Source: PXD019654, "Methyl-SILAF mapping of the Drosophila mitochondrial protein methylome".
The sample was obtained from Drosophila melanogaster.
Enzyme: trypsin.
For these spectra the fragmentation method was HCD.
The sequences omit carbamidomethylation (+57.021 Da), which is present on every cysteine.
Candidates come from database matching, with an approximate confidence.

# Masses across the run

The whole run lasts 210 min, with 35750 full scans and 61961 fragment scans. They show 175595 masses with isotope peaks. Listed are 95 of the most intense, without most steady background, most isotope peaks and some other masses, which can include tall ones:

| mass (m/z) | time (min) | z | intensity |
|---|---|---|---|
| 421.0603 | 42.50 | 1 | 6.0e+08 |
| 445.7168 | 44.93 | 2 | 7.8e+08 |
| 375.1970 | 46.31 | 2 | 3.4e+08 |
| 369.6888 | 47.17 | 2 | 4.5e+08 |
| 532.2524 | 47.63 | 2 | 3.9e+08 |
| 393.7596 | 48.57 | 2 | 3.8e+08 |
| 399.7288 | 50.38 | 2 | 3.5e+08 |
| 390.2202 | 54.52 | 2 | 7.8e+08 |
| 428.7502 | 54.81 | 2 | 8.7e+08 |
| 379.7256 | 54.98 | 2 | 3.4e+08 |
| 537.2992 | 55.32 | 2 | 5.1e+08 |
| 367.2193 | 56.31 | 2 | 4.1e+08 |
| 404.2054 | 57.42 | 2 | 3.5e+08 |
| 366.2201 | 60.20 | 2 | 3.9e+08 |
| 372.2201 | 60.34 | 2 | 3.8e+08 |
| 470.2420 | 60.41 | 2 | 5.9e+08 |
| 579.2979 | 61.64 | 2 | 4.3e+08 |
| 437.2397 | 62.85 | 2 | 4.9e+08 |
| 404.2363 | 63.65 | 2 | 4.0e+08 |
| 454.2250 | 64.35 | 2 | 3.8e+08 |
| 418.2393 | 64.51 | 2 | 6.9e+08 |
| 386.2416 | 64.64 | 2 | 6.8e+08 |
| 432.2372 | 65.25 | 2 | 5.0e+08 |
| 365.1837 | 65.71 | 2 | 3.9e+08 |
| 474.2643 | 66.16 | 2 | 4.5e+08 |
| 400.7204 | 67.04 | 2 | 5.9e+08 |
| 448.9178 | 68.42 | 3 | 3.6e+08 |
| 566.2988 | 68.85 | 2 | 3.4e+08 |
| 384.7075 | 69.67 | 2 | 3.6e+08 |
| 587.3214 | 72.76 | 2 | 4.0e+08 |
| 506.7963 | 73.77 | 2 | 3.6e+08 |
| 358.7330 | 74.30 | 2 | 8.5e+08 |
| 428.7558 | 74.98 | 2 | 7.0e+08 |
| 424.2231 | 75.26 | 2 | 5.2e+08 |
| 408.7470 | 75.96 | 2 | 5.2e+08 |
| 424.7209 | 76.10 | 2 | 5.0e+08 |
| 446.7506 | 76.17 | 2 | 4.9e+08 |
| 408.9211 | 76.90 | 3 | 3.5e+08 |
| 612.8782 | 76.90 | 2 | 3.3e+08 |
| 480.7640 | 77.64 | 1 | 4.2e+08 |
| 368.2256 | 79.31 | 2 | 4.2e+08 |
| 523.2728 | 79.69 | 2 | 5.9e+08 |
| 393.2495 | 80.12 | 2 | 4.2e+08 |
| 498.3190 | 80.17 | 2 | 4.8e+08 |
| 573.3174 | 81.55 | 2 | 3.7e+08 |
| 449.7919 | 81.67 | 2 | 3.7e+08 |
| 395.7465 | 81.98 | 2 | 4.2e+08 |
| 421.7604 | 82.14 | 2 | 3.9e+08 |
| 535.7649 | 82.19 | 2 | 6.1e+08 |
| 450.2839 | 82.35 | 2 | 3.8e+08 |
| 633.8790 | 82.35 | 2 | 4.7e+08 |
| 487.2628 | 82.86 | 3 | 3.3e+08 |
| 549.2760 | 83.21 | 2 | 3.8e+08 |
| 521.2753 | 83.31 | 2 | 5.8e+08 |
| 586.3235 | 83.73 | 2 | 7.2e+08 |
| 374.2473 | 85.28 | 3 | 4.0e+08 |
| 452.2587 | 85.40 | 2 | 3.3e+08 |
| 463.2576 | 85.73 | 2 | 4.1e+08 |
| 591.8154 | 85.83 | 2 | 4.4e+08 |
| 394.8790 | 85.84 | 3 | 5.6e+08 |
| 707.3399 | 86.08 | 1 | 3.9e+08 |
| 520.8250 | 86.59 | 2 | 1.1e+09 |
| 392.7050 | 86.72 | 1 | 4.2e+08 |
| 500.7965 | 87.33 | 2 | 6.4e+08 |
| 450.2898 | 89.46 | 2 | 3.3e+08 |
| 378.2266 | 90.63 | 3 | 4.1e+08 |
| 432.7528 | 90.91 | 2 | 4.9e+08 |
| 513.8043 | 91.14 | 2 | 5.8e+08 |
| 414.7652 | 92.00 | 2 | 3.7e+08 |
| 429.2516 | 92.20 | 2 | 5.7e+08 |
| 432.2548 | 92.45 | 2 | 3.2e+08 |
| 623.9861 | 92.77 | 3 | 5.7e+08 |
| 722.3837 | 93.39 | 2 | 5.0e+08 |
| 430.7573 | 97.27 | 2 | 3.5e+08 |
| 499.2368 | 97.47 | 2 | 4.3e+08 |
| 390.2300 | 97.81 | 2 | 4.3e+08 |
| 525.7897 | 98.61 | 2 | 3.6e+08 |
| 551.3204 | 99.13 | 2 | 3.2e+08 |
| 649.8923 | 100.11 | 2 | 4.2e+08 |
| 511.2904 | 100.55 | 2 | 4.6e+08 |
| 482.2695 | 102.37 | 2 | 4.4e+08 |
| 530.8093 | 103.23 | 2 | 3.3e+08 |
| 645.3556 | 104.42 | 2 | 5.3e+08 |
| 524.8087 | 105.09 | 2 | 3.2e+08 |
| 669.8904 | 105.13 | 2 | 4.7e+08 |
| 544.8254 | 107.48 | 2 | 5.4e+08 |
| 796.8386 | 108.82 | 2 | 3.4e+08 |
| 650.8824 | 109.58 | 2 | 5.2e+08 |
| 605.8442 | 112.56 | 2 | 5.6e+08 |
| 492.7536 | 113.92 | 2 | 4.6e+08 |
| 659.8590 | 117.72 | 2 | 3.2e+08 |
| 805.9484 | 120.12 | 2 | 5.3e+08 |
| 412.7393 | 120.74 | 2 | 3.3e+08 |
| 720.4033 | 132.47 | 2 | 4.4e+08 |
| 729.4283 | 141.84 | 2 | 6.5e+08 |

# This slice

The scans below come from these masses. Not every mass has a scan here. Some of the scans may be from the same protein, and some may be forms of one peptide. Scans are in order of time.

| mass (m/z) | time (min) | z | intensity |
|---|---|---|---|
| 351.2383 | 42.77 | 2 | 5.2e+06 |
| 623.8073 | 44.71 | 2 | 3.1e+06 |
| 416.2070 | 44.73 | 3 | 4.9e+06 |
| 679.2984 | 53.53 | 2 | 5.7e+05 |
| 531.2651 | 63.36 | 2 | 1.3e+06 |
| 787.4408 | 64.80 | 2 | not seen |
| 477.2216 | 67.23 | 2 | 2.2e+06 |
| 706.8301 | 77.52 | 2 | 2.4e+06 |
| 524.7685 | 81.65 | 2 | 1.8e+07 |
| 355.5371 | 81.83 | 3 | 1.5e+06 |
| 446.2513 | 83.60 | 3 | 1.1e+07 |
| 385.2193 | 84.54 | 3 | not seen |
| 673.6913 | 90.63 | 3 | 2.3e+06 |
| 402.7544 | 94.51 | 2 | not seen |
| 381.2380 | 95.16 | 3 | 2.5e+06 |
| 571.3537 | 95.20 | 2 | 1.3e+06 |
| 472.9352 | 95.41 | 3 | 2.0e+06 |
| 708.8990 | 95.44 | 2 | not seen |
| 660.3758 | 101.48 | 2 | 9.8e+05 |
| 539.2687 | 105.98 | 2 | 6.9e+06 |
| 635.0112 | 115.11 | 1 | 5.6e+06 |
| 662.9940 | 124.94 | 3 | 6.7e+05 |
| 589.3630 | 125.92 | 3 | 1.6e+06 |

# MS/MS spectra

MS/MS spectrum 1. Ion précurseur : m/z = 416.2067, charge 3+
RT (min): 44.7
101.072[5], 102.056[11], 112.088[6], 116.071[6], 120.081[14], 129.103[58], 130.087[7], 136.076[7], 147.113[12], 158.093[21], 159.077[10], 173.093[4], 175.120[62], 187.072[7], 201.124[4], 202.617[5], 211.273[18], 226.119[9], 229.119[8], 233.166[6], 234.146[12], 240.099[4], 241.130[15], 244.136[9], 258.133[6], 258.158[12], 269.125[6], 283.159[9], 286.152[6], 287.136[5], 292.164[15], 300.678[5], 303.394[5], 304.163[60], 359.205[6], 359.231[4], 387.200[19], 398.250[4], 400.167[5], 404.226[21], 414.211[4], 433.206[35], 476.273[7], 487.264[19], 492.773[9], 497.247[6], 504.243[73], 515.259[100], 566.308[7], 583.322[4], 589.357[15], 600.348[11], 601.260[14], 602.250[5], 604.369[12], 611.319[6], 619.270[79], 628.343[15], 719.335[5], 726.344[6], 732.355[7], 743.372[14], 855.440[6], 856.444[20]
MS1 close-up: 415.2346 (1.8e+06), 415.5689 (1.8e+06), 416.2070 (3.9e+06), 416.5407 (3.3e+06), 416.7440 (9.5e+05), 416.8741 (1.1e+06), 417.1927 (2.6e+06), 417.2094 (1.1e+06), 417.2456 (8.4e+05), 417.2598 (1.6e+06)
Peak annotations: [(175.120, "y1 +R"), (304.163, "y2 +E"), (433.206, "y3 +E"), (504.243, "y4 +A"), (619.270, "y5 +D"), (732.355, "y6 +L"), (258.158, "b2 +TR"), (387.200, "b3 +E"), (515.259, "b4 +Q"), (258.133, "b4(2+)"), (628.343, "b5 +L"), (743.372, "b6 +D"), (158.093, "y1-17"), (286.152, "y2-18"), (287.136, "y2-17"), (601.260, "y5-18"), (241.130, "b2-17"), (497.247, "b4-18"), (611.319, "b5-17"), (726.344, "b6-17"), (359.205, "a3"), (487.264, "a4"), (600.348, "a5"), (159.077, "internal DA-28"), (187.072, "internal DA"), (201.124, "internal LD-28"), (229.119, "internal LD"), (414.211, "internal REQ"), (101.072, "immonium Q"), (102.056, "immonium E"), (112.088, "immonium R-17")]
Candidate: TREQLDAEER (near certain)
Source protein: Small ribosomal subunit protein mS25 (mRpS25, Q9VY28)

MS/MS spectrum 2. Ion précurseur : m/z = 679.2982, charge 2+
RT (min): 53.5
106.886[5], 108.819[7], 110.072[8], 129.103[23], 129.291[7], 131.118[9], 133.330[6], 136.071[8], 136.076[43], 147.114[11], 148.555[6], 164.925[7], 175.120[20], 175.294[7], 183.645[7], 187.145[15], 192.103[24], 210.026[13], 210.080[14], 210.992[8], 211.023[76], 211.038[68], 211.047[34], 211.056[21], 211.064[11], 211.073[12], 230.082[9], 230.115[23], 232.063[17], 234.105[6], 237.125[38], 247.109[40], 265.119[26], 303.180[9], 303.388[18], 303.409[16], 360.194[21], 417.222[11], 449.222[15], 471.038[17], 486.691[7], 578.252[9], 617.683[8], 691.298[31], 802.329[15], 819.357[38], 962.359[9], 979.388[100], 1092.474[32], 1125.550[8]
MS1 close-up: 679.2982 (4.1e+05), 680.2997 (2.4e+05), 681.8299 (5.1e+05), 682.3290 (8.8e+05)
Peak annotations: [(175.120, "y1 +R"), (303.180, "y2 +Q"), (417.222, "y3 +N"), (691.298, "y5 +NC"), (819.357, "y6 +Q"), (979.388, "y7 +C"), (1092.474, "y8 +I"), (265.119, "b2 +YT"), (802.329, "y6-17"), (962.359, "y7-17"), (247.109, "b2-18"), (360.194, "b3-18"), (237.125, "a2"), (136.076, "immonium Y")]
Candidate: YTICQNCNQR isolated at M+1 (near certain)
Source protein: Iron-sulfur cluster transfer protein Nubpl (Nubpl, Q9V9M8)

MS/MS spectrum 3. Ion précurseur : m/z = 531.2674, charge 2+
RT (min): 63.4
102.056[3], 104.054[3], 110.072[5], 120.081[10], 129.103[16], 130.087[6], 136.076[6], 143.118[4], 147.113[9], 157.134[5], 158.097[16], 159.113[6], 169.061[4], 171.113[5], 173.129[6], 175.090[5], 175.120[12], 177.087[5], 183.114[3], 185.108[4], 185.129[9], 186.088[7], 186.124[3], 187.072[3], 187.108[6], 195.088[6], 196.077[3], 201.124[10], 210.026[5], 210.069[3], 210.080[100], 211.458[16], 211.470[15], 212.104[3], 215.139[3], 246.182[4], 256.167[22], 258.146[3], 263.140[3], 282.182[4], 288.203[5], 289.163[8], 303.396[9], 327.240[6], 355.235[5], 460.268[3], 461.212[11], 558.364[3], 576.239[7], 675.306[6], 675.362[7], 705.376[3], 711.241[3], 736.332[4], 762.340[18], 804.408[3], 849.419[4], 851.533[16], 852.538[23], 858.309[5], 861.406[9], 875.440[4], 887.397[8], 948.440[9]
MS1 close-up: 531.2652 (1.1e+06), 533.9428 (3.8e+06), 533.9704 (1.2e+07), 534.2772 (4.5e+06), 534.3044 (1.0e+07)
Peak annotations: [(175.120, "y1 +R"), (289.163, "y2 +N"), (461.212, "y4 +GD"), (576.239, "y5 +D"), (675.306, "y6 +V"), (762.340, "y7 +S"), (861.406, "y8 +V"), (948.440, "y9 +S"), (201.124, "b2 +IS"), (183.114, "b2-18"), (282.182, "b3-18"), (173.129, "a2")]
Candidate: ISVSVDGDNR (near certain)
Source protein: CD109 antigen (Tep2, Q9NFV7)

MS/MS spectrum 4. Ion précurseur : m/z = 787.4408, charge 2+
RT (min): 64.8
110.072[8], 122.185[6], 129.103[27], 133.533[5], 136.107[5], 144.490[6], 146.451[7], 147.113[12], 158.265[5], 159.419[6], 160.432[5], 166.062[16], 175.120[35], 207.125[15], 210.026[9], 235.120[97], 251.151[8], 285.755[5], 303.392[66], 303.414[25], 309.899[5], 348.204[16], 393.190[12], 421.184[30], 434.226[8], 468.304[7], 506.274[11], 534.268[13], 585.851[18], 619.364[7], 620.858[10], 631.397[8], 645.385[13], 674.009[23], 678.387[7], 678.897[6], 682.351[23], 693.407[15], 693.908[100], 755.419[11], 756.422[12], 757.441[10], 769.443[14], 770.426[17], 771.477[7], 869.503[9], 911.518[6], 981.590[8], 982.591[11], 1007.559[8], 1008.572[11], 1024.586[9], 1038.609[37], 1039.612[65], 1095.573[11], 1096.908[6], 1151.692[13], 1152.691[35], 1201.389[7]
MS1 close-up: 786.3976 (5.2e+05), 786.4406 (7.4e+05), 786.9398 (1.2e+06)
Peak annotations: nothing assigned
Candidate: unknown

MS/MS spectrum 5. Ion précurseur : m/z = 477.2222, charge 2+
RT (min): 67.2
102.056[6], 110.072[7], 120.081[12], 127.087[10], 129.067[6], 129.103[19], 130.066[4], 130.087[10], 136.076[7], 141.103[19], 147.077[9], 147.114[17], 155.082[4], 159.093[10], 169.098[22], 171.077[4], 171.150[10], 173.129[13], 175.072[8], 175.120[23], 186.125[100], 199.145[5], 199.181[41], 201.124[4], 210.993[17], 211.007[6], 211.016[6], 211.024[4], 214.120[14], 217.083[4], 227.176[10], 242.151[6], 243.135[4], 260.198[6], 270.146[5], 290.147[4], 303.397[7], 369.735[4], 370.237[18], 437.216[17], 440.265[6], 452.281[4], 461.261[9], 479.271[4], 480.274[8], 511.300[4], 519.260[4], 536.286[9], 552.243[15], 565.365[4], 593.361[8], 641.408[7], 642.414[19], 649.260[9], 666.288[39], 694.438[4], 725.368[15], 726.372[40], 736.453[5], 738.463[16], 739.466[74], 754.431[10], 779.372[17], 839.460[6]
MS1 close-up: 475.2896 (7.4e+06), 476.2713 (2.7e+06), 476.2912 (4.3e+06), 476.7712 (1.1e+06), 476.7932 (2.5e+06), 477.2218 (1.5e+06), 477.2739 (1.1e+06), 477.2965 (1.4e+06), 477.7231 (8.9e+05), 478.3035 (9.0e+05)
Peak annotations: [(175.120, "y1 +R"), (290.147, "y2 +D"), (437.216, "y3 +F"), (552.243, "y4 +D"), (666.288, "y5 +N"), (779.372, "y6 +L"), (175.072, "b2 +SS"), (649.260, "y5-17"), (270.146, "b3-18"), (147.077, "a2"), (120.081, "immonium F")]
Candidate: SSLNDFDR (near certain)
Source protein: Large ribosomal subunit protein eL14 (RpL14, P55841)

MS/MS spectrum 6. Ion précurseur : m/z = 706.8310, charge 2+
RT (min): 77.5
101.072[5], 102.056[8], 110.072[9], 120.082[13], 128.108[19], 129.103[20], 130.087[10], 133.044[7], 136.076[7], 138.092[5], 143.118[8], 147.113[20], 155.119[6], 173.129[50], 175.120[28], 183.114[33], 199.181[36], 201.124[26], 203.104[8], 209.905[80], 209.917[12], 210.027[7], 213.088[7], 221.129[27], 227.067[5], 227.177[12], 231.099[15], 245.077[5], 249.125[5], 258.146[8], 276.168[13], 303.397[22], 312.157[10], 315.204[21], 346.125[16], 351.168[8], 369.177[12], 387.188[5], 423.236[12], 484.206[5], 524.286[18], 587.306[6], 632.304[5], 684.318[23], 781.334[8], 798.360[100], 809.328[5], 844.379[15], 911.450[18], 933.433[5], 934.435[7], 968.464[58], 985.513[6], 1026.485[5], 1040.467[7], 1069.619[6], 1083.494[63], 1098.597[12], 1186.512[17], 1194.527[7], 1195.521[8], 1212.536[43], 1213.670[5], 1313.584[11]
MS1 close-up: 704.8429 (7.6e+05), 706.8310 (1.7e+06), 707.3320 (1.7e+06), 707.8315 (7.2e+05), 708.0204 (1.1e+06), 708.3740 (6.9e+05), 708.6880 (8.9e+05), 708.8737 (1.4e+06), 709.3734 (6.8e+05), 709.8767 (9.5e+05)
Peak annotations: [(175.120, "y1 +R"), (276.168, "y2 +T"), (423.236, "y3 +F"), (524.286, "y4 +T"), (684.318, "y5 +C"), (798.360, "y6 +N"), (911.450, "y7 +I"), (968.464, "y8 +G"), (1083.494, "y9 +D"), (1212.536, "y10 +E"), (1313.584, "y11 +T"), (201.124, "b2 +VT"), (781.334, "y6-17"), (1194.527, "y10-18"), (1195.521, "y10-17"), (183.114, "b2-18"), (312.157, "b3-18"), (484.206, "b5-18"), (173.129, "a2"), (203.104, "internal TE-28"), (213.088, "internal TE-18"), (221.129, "internal TF-28"), (227.067, "internal ED-18"), (231.099, "internal TE"), (245.077, "internal ED"), (249.125, "internal TF"), (346.125, "internal TED"), (102.056, "immonium E"), (120.082, "immonium F"), (133.044, "immonium C(cam)")]
Candidate: VTEDGINCTFTR (near certain)
Source protein: Poly(A) RNA polymerase, mitochondrial (MTPAP, O46102)

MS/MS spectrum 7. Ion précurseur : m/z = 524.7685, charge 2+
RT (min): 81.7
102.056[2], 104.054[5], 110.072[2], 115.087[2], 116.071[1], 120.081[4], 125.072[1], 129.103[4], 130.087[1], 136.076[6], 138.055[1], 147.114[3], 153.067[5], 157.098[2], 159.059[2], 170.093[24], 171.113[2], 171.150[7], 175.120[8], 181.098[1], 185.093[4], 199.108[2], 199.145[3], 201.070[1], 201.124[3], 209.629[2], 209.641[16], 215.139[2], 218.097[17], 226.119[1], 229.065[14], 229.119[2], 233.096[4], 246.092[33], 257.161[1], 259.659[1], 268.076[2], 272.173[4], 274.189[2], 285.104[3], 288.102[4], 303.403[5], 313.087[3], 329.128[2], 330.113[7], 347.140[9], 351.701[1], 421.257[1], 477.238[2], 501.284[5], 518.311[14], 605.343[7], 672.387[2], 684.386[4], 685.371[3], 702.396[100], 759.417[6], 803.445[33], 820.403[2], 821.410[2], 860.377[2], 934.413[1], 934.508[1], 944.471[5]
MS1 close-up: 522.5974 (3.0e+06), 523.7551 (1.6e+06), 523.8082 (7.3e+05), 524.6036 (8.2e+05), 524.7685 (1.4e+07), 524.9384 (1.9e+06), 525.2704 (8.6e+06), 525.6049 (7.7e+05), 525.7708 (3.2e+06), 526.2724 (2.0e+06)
Peak annotations: [(175.120, "y1 +R"), (274.189, "y2 +V"), (421.257, "y3 +F"), (518.311, "y4 +P"), (259.659, "y4(2+)"), (605.343, "y5 +S"), (702.396, "y6 +P"), (351.701, "y6(2+)"), (803.445, "y7 +T"), (246.092, "b2 +NM"), (347.140, "b3 +T"), (257.161, "y2-17"), (501.284, "y4-17"), (684.386, "y6-18"), (685.371, "y6-17"), (229.065, "b2-17"), (329.128, "b3-18"), (330.113, "b3-17"), (218.097, "a2"), (157.098, "internal PS-28"), (171.113, "internal TP-28"), (181.098, "internal TP-18"), (185.093, "internal PS"), (199.108, "internal TP"), (233.096, "internal MT"), (104.054, "immonium M"), (120.081, "immonium F")]
Candidate: NMTPSPFVR (near certain)
Source protein: Small ribosomal subunit protein mS25 (mRpS25, Q9VY28)

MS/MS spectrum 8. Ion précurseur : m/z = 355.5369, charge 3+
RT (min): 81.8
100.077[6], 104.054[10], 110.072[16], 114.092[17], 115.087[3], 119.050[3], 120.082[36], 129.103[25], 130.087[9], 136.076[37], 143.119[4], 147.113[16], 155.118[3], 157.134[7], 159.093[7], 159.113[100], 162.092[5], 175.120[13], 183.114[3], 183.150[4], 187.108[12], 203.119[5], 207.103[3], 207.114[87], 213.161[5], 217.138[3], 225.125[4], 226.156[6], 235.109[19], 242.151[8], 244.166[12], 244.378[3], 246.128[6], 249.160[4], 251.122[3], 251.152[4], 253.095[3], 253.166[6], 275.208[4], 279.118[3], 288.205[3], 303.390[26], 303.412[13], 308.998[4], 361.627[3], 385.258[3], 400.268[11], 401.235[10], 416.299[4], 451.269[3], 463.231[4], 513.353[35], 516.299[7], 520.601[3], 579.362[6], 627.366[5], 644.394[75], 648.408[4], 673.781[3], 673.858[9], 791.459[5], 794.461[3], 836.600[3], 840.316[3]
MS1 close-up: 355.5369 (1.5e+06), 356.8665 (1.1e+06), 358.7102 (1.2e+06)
Peak annotations: [(147.113, "y1 +K"), (244.166, "y2 +P"), (400.268, "y3 +R"), (513.353, "y4 +I"), (644.394, "y5 +M"), (791.459, "y6 +F"), (187.108, "b2 +SV"), (129.103, "y1-18"), (130.087, "y1-17"), (226.156, "y2-18"), (627.366, "y5-17"), (159.113, "a2"), (207.114, "internal SF-28"), (235.109, "internal SF"), (251.122, "internal FM-28"), (279.118, "internal FM"), (401.235, "internal MIR"), (104.054, "immonium M"), (120.082, "immonium F")]
Candidate: SVSFMIRPK (near certain)
Source protein: CD109 antigen (Tep2, Q9NFV7)

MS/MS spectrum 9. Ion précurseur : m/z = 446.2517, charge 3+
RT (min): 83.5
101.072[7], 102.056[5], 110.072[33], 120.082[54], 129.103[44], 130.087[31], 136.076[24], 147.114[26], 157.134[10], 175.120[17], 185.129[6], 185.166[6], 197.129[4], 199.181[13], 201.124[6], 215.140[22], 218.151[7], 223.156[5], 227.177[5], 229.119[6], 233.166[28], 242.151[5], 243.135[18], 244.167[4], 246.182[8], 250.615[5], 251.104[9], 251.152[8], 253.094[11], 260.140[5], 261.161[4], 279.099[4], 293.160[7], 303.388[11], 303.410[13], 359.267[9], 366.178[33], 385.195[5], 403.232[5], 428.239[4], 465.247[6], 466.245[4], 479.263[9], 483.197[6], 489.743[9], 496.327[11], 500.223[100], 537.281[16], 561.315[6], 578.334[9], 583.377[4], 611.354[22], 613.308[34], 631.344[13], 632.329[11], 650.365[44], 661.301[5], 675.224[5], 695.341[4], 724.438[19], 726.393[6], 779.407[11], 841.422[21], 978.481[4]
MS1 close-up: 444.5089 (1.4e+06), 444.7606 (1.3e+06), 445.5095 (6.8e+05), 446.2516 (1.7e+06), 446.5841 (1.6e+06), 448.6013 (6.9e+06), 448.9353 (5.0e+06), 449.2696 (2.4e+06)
Peak annotations: [(147.114, "y1 +K"), (246.182, "y2 +V"), (359.267, "y3 +L"), (496.327, "y4 +H"), (611.354, "y5 +D"), (724.438, "y6 +I"), (385.195, "b3 +NRN"), (500.223, "b4 +D"), (250.615, "b4(2+)"), (613.308, "b5 +I"), (726.393, "b6 +I"), (841.422, "b7 +D"), (978.481, "b8 +H"), (489.743, "b8(2+)"), (129.103, "y1-18"), (130.087, "y1-17"), (483.197, "b4-17"), (537.281, "b9-18(2+)"), (199.181, "internal II-28"), (201.124, "internal DI-28"), (223.156, "internal HL-28"), (227.177, "internal II"), (229.119, "internal DI"), (251.152, "internal HL"), (253.094, "internal DH"), (366.178, "internal IDH"), (465.247, "internal DHLV"), (479.263, "internal IIDH"), (110.072, "immonium H")]
Candidate: NRNDIIDHLVK (near certain)
Source protein: Small ribosomal subunit protein mS25 (mRpS25, Q9VY28)

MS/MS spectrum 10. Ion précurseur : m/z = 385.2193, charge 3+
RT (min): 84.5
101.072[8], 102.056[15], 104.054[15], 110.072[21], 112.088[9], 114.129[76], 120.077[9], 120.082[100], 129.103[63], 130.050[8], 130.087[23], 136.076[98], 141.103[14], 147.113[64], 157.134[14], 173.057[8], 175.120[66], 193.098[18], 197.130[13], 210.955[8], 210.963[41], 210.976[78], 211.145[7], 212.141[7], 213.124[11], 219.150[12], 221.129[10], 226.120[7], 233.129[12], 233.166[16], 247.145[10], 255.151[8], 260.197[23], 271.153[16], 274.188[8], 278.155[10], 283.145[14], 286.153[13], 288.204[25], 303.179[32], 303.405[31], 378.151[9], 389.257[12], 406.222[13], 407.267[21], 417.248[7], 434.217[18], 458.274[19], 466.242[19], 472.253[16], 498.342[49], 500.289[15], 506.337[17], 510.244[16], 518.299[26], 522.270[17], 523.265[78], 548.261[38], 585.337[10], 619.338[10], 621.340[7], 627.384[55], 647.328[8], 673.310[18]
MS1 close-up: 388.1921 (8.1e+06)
Peak annotations: [(175.120, "y1 +R"), (303.179, "y2 +Q"), (466.242, "y3 +Y"), (523.265, "y4 +G"), (389.257, "b3 +KFL"), (518.299, "b4 +E"), (286.153, "y2-17"), (500.289, "b4-18"), (101.072, "immonium Q"), (102.056, "immonium E"), (112.088, "immonium R-17"), (120.082, "immonium F"), (136.076, "immonium Y")]
Candidate: KFLEIGYQR (very likely)
Source protein: CD109 antigen (Tep2, Q9NFV7)

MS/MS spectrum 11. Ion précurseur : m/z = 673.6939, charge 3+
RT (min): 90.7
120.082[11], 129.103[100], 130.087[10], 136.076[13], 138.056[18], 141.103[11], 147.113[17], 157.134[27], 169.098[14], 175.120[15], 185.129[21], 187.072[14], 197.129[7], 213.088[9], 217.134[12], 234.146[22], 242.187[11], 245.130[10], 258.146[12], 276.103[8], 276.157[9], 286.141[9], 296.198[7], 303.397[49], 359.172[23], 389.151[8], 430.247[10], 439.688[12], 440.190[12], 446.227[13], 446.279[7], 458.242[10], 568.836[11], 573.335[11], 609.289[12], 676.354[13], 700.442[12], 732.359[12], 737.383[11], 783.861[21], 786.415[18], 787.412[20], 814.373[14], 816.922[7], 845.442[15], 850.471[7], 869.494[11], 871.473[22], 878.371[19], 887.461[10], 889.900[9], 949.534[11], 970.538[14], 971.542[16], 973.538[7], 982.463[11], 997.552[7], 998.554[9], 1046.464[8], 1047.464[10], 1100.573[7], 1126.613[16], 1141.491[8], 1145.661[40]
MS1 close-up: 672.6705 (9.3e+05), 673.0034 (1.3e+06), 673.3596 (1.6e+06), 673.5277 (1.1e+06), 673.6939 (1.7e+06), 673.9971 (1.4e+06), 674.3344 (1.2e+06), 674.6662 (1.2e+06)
Peak annotations: [(147.113, "y1 +K"), (234.146, "y2 +S"), (446.227, "y4 +PD"), (609.289, "y5 +Y"), (737.383, "y6 +K"), (850.471, "y7 +I"), (949.534, "y8 +V"), (1145.661, "y10 +PV"), (573.335, "y10(2+)"), (185.129, "b2 +IA"), (129.103, "y1-18"), (130.087, "y1-17"), (157.134, "a2"), (296.198, "internal VPV"), (700.442, "internal PVVIKY"), (136.076, "immonium Y")]
Candidate: IADSNESGVPVVIKYPDSK isolated at M+1 (very likely)
Source protein: Iron-sulfur cluster transfer protein Nubpl (Nubpl, Q9V9M8)

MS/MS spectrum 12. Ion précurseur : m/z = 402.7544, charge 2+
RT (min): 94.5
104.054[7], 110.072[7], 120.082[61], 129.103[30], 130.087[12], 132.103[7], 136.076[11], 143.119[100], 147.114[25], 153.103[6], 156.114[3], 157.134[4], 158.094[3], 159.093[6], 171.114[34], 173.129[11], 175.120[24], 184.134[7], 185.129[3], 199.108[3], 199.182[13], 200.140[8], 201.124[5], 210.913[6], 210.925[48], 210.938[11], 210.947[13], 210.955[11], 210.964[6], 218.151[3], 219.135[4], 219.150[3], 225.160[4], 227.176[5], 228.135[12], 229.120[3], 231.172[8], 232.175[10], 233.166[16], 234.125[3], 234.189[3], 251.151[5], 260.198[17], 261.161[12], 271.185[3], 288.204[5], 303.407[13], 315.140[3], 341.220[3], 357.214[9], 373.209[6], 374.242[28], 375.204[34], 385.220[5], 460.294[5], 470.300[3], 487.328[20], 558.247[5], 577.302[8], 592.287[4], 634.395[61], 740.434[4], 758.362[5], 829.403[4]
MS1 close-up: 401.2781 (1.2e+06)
Peak annotations: [(147.114, "y1 +K"), (260.198, "y2 +L"), (374.242, "y3 +N"), (487.328, "y4 +I"), (634.395, "y5 +F"), (171.114, "b2 +AV"), (129.103, "y1-18"), (130.087, "y1-17"), (357.214, "y3-17"), (470.300, "y4-17"), (153.103, "b2-18"), (143.119, "a2"), (200.140, "internal IN-28"), (228.135, "internal IN"), (233.166, "internal FI-28"), (261.161, "internal FI"), (341.220, "internal INL"), (375.204, "internal FIN"), (120.082, "immonium F")]
Candidate: AVFINLK (near certain)
Source protein: CD109 antigen (Tep2, Q9NFV7)

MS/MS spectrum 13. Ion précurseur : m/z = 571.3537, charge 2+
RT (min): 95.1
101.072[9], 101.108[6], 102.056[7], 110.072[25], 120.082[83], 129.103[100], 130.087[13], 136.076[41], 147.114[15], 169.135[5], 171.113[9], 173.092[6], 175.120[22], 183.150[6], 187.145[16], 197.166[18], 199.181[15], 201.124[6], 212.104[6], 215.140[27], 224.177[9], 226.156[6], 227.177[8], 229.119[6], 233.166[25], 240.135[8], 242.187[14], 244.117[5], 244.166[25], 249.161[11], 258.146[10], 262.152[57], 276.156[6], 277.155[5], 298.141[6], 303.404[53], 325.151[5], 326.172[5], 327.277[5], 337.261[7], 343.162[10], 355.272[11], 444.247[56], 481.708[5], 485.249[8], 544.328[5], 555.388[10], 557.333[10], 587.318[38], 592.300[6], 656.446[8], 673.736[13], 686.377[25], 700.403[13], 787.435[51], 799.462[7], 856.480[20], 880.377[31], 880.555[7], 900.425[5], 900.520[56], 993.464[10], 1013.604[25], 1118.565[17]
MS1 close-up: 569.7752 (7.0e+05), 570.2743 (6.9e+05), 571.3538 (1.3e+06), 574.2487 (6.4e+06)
Peak annotations: [(175.120, "y1 +R"), (262.152, "y2 +S"), (587.318, "y5 +PLD"), (700.403, "y6 +L"), (787.435, "y7 +S"), (900.520, "y8 +I"), (1013.604, "y9 +L"), (242.187, "b2 +KL"), (355.272, "b3 +I"), (555.388, "b5 +SL"), (880.555, "b8 +PLD"), (224.177, "b2-18"), (337.261, "b3-18"), (101.108, "a1"), (327.277, "a3"), (326.172, "internal PLD")]
Candidate: KLISLPLDSR (near certain)
Source protein: Iron-sulfur cluster transfer protein Nubpl (Nubpl, Q9V9M8)

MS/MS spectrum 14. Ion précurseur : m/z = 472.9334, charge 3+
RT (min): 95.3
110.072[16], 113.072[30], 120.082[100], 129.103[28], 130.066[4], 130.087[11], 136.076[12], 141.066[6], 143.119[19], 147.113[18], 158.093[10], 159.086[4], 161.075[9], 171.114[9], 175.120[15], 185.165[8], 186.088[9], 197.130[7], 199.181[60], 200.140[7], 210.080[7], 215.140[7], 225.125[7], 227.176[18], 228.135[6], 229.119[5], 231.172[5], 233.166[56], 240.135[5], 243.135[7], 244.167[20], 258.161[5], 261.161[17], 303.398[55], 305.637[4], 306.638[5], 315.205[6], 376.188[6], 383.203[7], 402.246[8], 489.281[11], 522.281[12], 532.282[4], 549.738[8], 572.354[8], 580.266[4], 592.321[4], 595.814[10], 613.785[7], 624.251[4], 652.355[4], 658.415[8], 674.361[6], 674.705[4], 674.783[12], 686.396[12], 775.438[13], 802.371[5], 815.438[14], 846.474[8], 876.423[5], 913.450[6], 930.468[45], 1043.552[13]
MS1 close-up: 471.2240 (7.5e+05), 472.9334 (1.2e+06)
Peak annotations: [(147.113, "y1 +K"), (315.205, "y3 +PA"), (572.354, "y5 +TR"), (686.396, "y6 +N"), (815.438, "y7 +E"), (930.468, "y8 +D"), (1043.552, "y9 +L"), (522.281, "y9(2+)"), (595.814, "y10(2+) +F"), (652.355, "y11(2+) +L"), (227.176, "b2 +IL"), (129.103, "y1-18"), (130.087, "y1-17"), (200.140, "y2-18"), (199.181, "a2"), (376.188, "internal FLD"), (120.082, "immonium F")]
Candidate: ILFLDENTRPAK (near certain)
Source protein: CD109 antigen (Tep2, Q9NFV7)

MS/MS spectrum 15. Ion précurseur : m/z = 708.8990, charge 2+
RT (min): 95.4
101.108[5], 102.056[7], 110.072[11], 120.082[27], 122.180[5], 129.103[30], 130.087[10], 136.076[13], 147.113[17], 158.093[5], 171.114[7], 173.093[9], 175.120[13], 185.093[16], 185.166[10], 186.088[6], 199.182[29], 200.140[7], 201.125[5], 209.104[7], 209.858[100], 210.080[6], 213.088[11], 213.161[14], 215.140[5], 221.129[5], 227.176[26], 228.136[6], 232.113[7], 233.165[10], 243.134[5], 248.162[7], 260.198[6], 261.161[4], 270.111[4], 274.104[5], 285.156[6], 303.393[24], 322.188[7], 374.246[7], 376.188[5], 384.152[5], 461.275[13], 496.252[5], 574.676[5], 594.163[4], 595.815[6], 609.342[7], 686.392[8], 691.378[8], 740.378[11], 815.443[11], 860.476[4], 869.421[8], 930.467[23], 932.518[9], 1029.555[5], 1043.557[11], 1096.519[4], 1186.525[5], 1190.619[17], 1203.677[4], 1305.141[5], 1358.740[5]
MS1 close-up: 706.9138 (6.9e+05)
Same neutral mass as scan 14, in a different charge state and at about the same time. Shared peaks include that scan's b2, y1, y6, y7, y8, y9 and y10(2+).
Peak annotations: [(147.113, "y1 +K"), (686.392, "y6"), (815.443, "y7 +E"), (930.467, "y8 +D"), (1043.557, "y9 +L"), (1190.619, "y10 +F"), (595.815, "y10(2+)"), (227.176, "b2 +IL"), (374.246, "b3 +F"), (129.103, "y1-18"), (130.087, "y1-17"), (200.140, "y2-18"), (201.125, "y2-17"), (199.182, "a2"), (376.188, "internal FLD"), (101.108, "immonium K"), (102.056, "immonium E"), (120.082, "immonium F")]
Candidate: ILFLDENTRPAK (near certain)
Source protein: CD109 antigen (Tep2, Q9NFV7)

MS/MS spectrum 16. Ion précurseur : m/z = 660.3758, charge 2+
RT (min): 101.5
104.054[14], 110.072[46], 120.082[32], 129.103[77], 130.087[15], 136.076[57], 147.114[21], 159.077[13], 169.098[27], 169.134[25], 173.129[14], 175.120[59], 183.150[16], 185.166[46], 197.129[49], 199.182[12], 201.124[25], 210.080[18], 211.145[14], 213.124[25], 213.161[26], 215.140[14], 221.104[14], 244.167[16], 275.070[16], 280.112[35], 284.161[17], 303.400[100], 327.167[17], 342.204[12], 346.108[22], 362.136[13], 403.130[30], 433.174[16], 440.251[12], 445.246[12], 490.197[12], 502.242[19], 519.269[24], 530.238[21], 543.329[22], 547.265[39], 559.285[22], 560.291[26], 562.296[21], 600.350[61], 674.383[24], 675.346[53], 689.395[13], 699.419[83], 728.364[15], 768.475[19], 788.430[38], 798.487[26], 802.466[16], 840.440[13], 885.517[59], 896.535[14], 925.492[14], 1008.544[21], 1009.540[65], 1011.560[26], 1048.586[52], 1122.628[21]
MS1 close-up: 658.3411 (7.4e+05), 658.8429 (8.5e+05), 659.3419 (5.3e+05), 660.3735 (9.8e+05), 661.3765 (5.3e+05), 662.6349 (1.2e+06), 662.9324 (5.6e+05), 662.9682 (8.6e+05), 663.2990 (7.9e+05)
Peak annotations: [(175.120, "y1 +R"), (543.329, "y5"), (600.350, "y6 +G"), (699.419, "y7 +V"), (798.487, "y8 +V"), (885.517, "y9 +S"), (1048.586, "y10 +Y"), (159.077, "b2 +TG"), (244.167, "a3"), (136.076, "immonium Y")]
Candidate: TGIYSVVGPGTLR (near certain)
Source protein: CD109 antigen (Tep2, Q9NFV7)

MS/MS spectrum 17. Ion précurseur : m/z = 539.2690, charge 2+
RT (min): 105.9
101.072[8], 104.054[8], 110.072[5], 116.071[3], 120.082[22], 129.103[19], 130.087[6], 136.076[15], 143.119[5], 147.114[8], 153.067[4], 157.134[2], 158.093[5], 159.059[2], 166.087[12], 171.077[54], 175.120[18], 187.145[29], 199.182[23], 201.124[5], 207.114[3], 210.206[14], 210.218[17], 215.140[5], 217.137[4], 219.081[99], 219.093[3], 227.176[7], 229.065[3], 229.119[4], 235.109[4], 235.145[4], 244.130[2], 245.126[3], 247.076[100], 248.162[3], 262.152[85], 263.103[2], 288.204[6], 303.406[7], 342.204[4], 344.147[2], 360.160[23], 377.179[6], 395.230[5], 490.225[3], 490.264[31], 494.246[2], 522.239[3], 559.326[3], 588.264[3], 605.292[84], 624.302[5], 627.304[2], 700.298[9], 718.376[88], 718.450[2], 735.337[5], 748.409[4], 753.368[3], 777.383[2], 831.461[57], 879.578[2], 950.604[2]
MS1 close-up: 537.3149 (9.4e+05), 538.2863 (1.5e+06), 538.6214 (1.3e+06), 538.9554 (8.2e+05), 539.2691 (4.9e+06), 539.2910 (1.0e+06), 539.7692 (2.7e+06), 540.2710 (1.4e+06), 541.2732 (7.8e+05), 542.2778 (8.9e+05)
Peak annotations: [(175.120, "y1 +R"), (262.152, "y2 +S"), (377.179, "y3 +D"), (490.264, "y4 +L"), (605.292, "y5 +D"), (718.376, "y6 +I"), (831.461, "y7 +L"), (247.076, "b2 +DM"), (360.160, "b3 +L"), (158.093, "y1-17"), (245.126, "y2-17"), (229.065, "b2-18"), (219.081, "a2"), (199.182, "internal LI-28"), (201.124, "internal ID-28"), (227.176, "internal LI"), (229.119, "internal ID"), (342.204, "internal LID"), (344.147, "internal DLD"), (104.054, "immonium M")]
Candidate: DMLIDLDSR (near certain)
Source protein: Small ribosomal subunit protein mS25 (mRpS25, Q9VY28)

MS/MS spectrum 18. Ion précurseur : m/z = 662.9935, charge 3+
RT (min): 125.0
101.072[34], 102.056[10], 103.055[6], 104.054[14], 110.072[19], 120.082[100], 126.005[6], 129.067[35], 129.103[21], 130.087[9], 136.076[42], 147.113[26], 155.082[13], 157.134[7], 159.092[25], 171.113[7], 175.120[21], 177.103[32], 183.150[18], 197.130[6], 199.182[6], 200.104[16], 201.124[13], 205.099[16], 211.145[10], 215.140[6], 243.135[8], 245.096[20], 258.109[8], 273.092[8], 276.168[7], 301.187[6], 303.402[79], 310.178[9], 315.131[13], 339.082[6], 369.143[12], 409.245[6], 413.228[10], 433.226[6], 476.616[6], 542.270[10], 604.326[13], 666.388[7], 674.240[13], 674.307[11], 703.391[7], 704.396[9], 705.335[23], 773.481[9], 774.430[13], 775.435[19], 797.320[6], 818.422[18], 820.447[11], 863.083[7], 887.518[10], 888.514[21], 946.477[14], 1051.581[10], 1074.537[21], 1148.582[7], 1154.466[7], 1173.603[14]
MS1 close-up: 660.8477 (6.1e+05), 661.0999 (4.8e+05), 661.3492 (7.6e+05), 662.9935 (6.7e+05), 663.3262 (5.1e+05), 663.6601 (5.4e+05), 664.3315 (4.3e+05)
Peak annotations: [(175.120, "y1 +R"), (276.168, "y2 +T"), (413.228, "y3 +H"), (542.270, "y4 +E"), (705.335, "y5 +Y"), (818.422, "y6 +L"), (946.477, "y7 +Q"), (1074.537, "y8 +Q"), (1173.603, "y9 +V"), (129.067, "b2 +GA"), (200.104, "b3 +A"), (315.131, "b4 +D"), (101.072, "a2"), (258.109, "internal AAD"), (102.056, "immonium E"), (110.072, "immonium H"), (136.076, "immonium Y")]
Candidate: GAADIEEQVQQLYEHTR (near certain)
Source protein: Poly(A) RNA polymerase, mitochondrial (MTPAP, O46102)

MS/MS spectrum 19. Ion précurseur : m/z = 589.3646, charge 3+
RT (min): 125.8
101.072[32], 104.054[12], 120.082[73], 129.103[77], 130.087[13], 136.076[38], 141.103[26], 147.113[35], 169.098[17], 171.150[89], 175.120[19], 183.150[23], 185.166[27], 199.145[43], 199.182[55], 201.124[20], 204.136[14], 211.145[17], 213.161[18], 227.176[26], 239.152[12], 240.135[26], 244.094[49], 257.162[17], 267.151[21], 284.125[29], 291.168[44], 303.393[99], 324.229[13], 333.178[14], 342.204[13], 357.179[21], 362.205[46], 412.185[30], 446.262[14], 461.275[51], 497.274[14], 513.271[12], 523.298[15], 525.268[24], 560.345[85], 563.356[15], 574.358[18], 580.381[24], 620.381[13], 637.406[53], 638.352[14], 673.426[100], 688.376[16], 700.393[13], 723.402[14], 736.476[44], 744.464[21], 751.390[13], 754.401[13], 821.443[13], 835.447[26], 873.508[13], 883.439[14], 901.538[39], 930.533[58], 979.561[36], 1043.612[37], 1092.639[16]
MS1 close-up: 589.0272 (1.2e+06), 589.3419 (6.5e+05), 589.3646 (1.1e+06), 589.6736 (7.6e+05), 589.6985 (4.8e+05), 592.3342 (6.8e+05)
Peak annotations: [(147.113, "y1 +K"), (204.136, "y2 +G"), (291.168, "y3 +S"), (362.205, "y4 +A"), (461.275, "y5 +V"), (560.345, "y6 +V"), (673.426, "y7 +I"), (901.538, "y9 +DI"), (257.162, "b2 +KQ"), (580.381, "b5 +PII"), (637.406, "b6 +G"), (736.476, "b7 +V"), (979.561, "b9 +QD"), (1092.639, "b10 +I"), (129.103, "y1-18"), (130.087, "y1-17"), (239.152, "b2-18"), (240.135, "b2-17"), (169.098, "b3-17(2+)"), (563.356, "b5-17"), (620.381, "b6-17"), (324.229, "internal PII"), (342.204, "internal DII"), (357.179, "internal QDI"), (101.072, "immonium Q")]
Candidate: KQPIIGVQDIIVVASGK isolated at M+1 (near certain)
Source protein: Iron-sulfur cluster transfer protein Nubpl (Nubpl, Q9V9M8)

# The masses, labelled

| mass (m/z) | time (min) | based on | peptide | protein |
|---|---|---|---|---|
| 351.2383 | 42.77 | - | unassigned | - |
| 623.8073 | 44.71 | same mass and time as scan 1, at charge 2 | TREQLDAEER | mRpS25 |
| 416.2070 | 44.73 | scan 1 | TREQLDAEER | mRpS25 |
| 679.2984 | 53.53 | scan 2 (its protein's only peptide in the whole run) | YTICQNCNQR isolated at M+1 | Nubpl (rests on one peptide) |
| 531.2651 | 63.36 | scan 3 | ISVSVDGDNR | Tep2 |
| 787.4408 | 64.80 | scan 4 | unassigned | - |
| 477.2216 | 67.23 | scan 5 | SSLNDFDR | RpL14 |
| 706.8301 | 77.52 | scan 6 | VTEDGINCTFTR | MTPAP |
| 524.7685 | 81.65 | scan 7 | NMTPSPFVR | mRpS25 |
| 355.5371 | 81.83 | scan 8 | SVSFMIRPK | Tep2 |
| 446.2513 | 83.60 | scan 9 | NRNDIIDHLVK | mRpS25 |
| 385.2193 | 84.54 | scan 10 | KFLEIGYQR | Tep2 |
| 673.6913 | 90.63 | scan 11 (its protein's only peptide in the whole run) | IADSNESGVPVVIKYPDSK isolated at M+1 | Nubpl (rests on one peptide) |
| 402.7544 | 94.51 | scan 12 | AVFINLK | Tep2 |
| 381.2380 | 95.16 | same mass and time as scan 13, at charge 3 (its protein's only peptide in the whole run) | KLISLPLDSR | Nubpl (rests on one peptide) |
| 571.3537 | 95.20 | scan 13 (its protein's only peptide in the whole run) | KLISLPLDSR | Nubpl (rests on one peptide) |
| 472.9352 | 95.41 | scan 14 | ILFLDENTRPAK | Tep2 |
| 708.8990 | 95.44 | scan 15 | ILFLDENTRPAK | Tep2 |
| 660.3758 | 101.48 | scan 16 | TGIYSVVGPGTLR | Tep2 |
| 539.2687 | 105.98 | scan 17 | DMLIDLDSR | mRpS25 |
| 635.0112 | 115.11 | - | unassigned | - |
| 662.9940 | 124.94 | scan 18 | GAADIEEQVQQLYEHTR | MTPAP |
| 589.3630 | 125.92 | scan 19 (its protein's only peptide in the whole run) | KQPIIGVQDIIVVASGK isolated at M+1 | Nubpl (rests on one peptide) |

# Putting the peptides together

- Scans 1, 7, 9 and 17: 4 peptides of Small ribosomal subunit protein mS25 (mRpS25, Q9VY28). These scans cover residues 70-78, 86-105 and 110-119 of its 167 residues.
- Scans 2, 11, 13 and 19: 4 peptides of Iron-sulfur cluster transfer protein Nubpl (Nubpl, Q9V9M8). These scans cover residues 32-48, 211-220 and 235-263 of its 293 residues.
- Scans 3, 8, 10, 12, 14, 15 and 16: 6 peptides of CD109 antigen (Tep2, Q9NFV7). These scans cover residues 20-32, 135-146, 193-202, 821-829, 867-873 and 957-965 of its 1420 residues.
- Scans 6 and 18: 2 peptides of Poly(A) RNA polymerase, mitochondrial (MTPAP, O46102). These scans cover residues 169-185 and 402-413 of its 612 residues.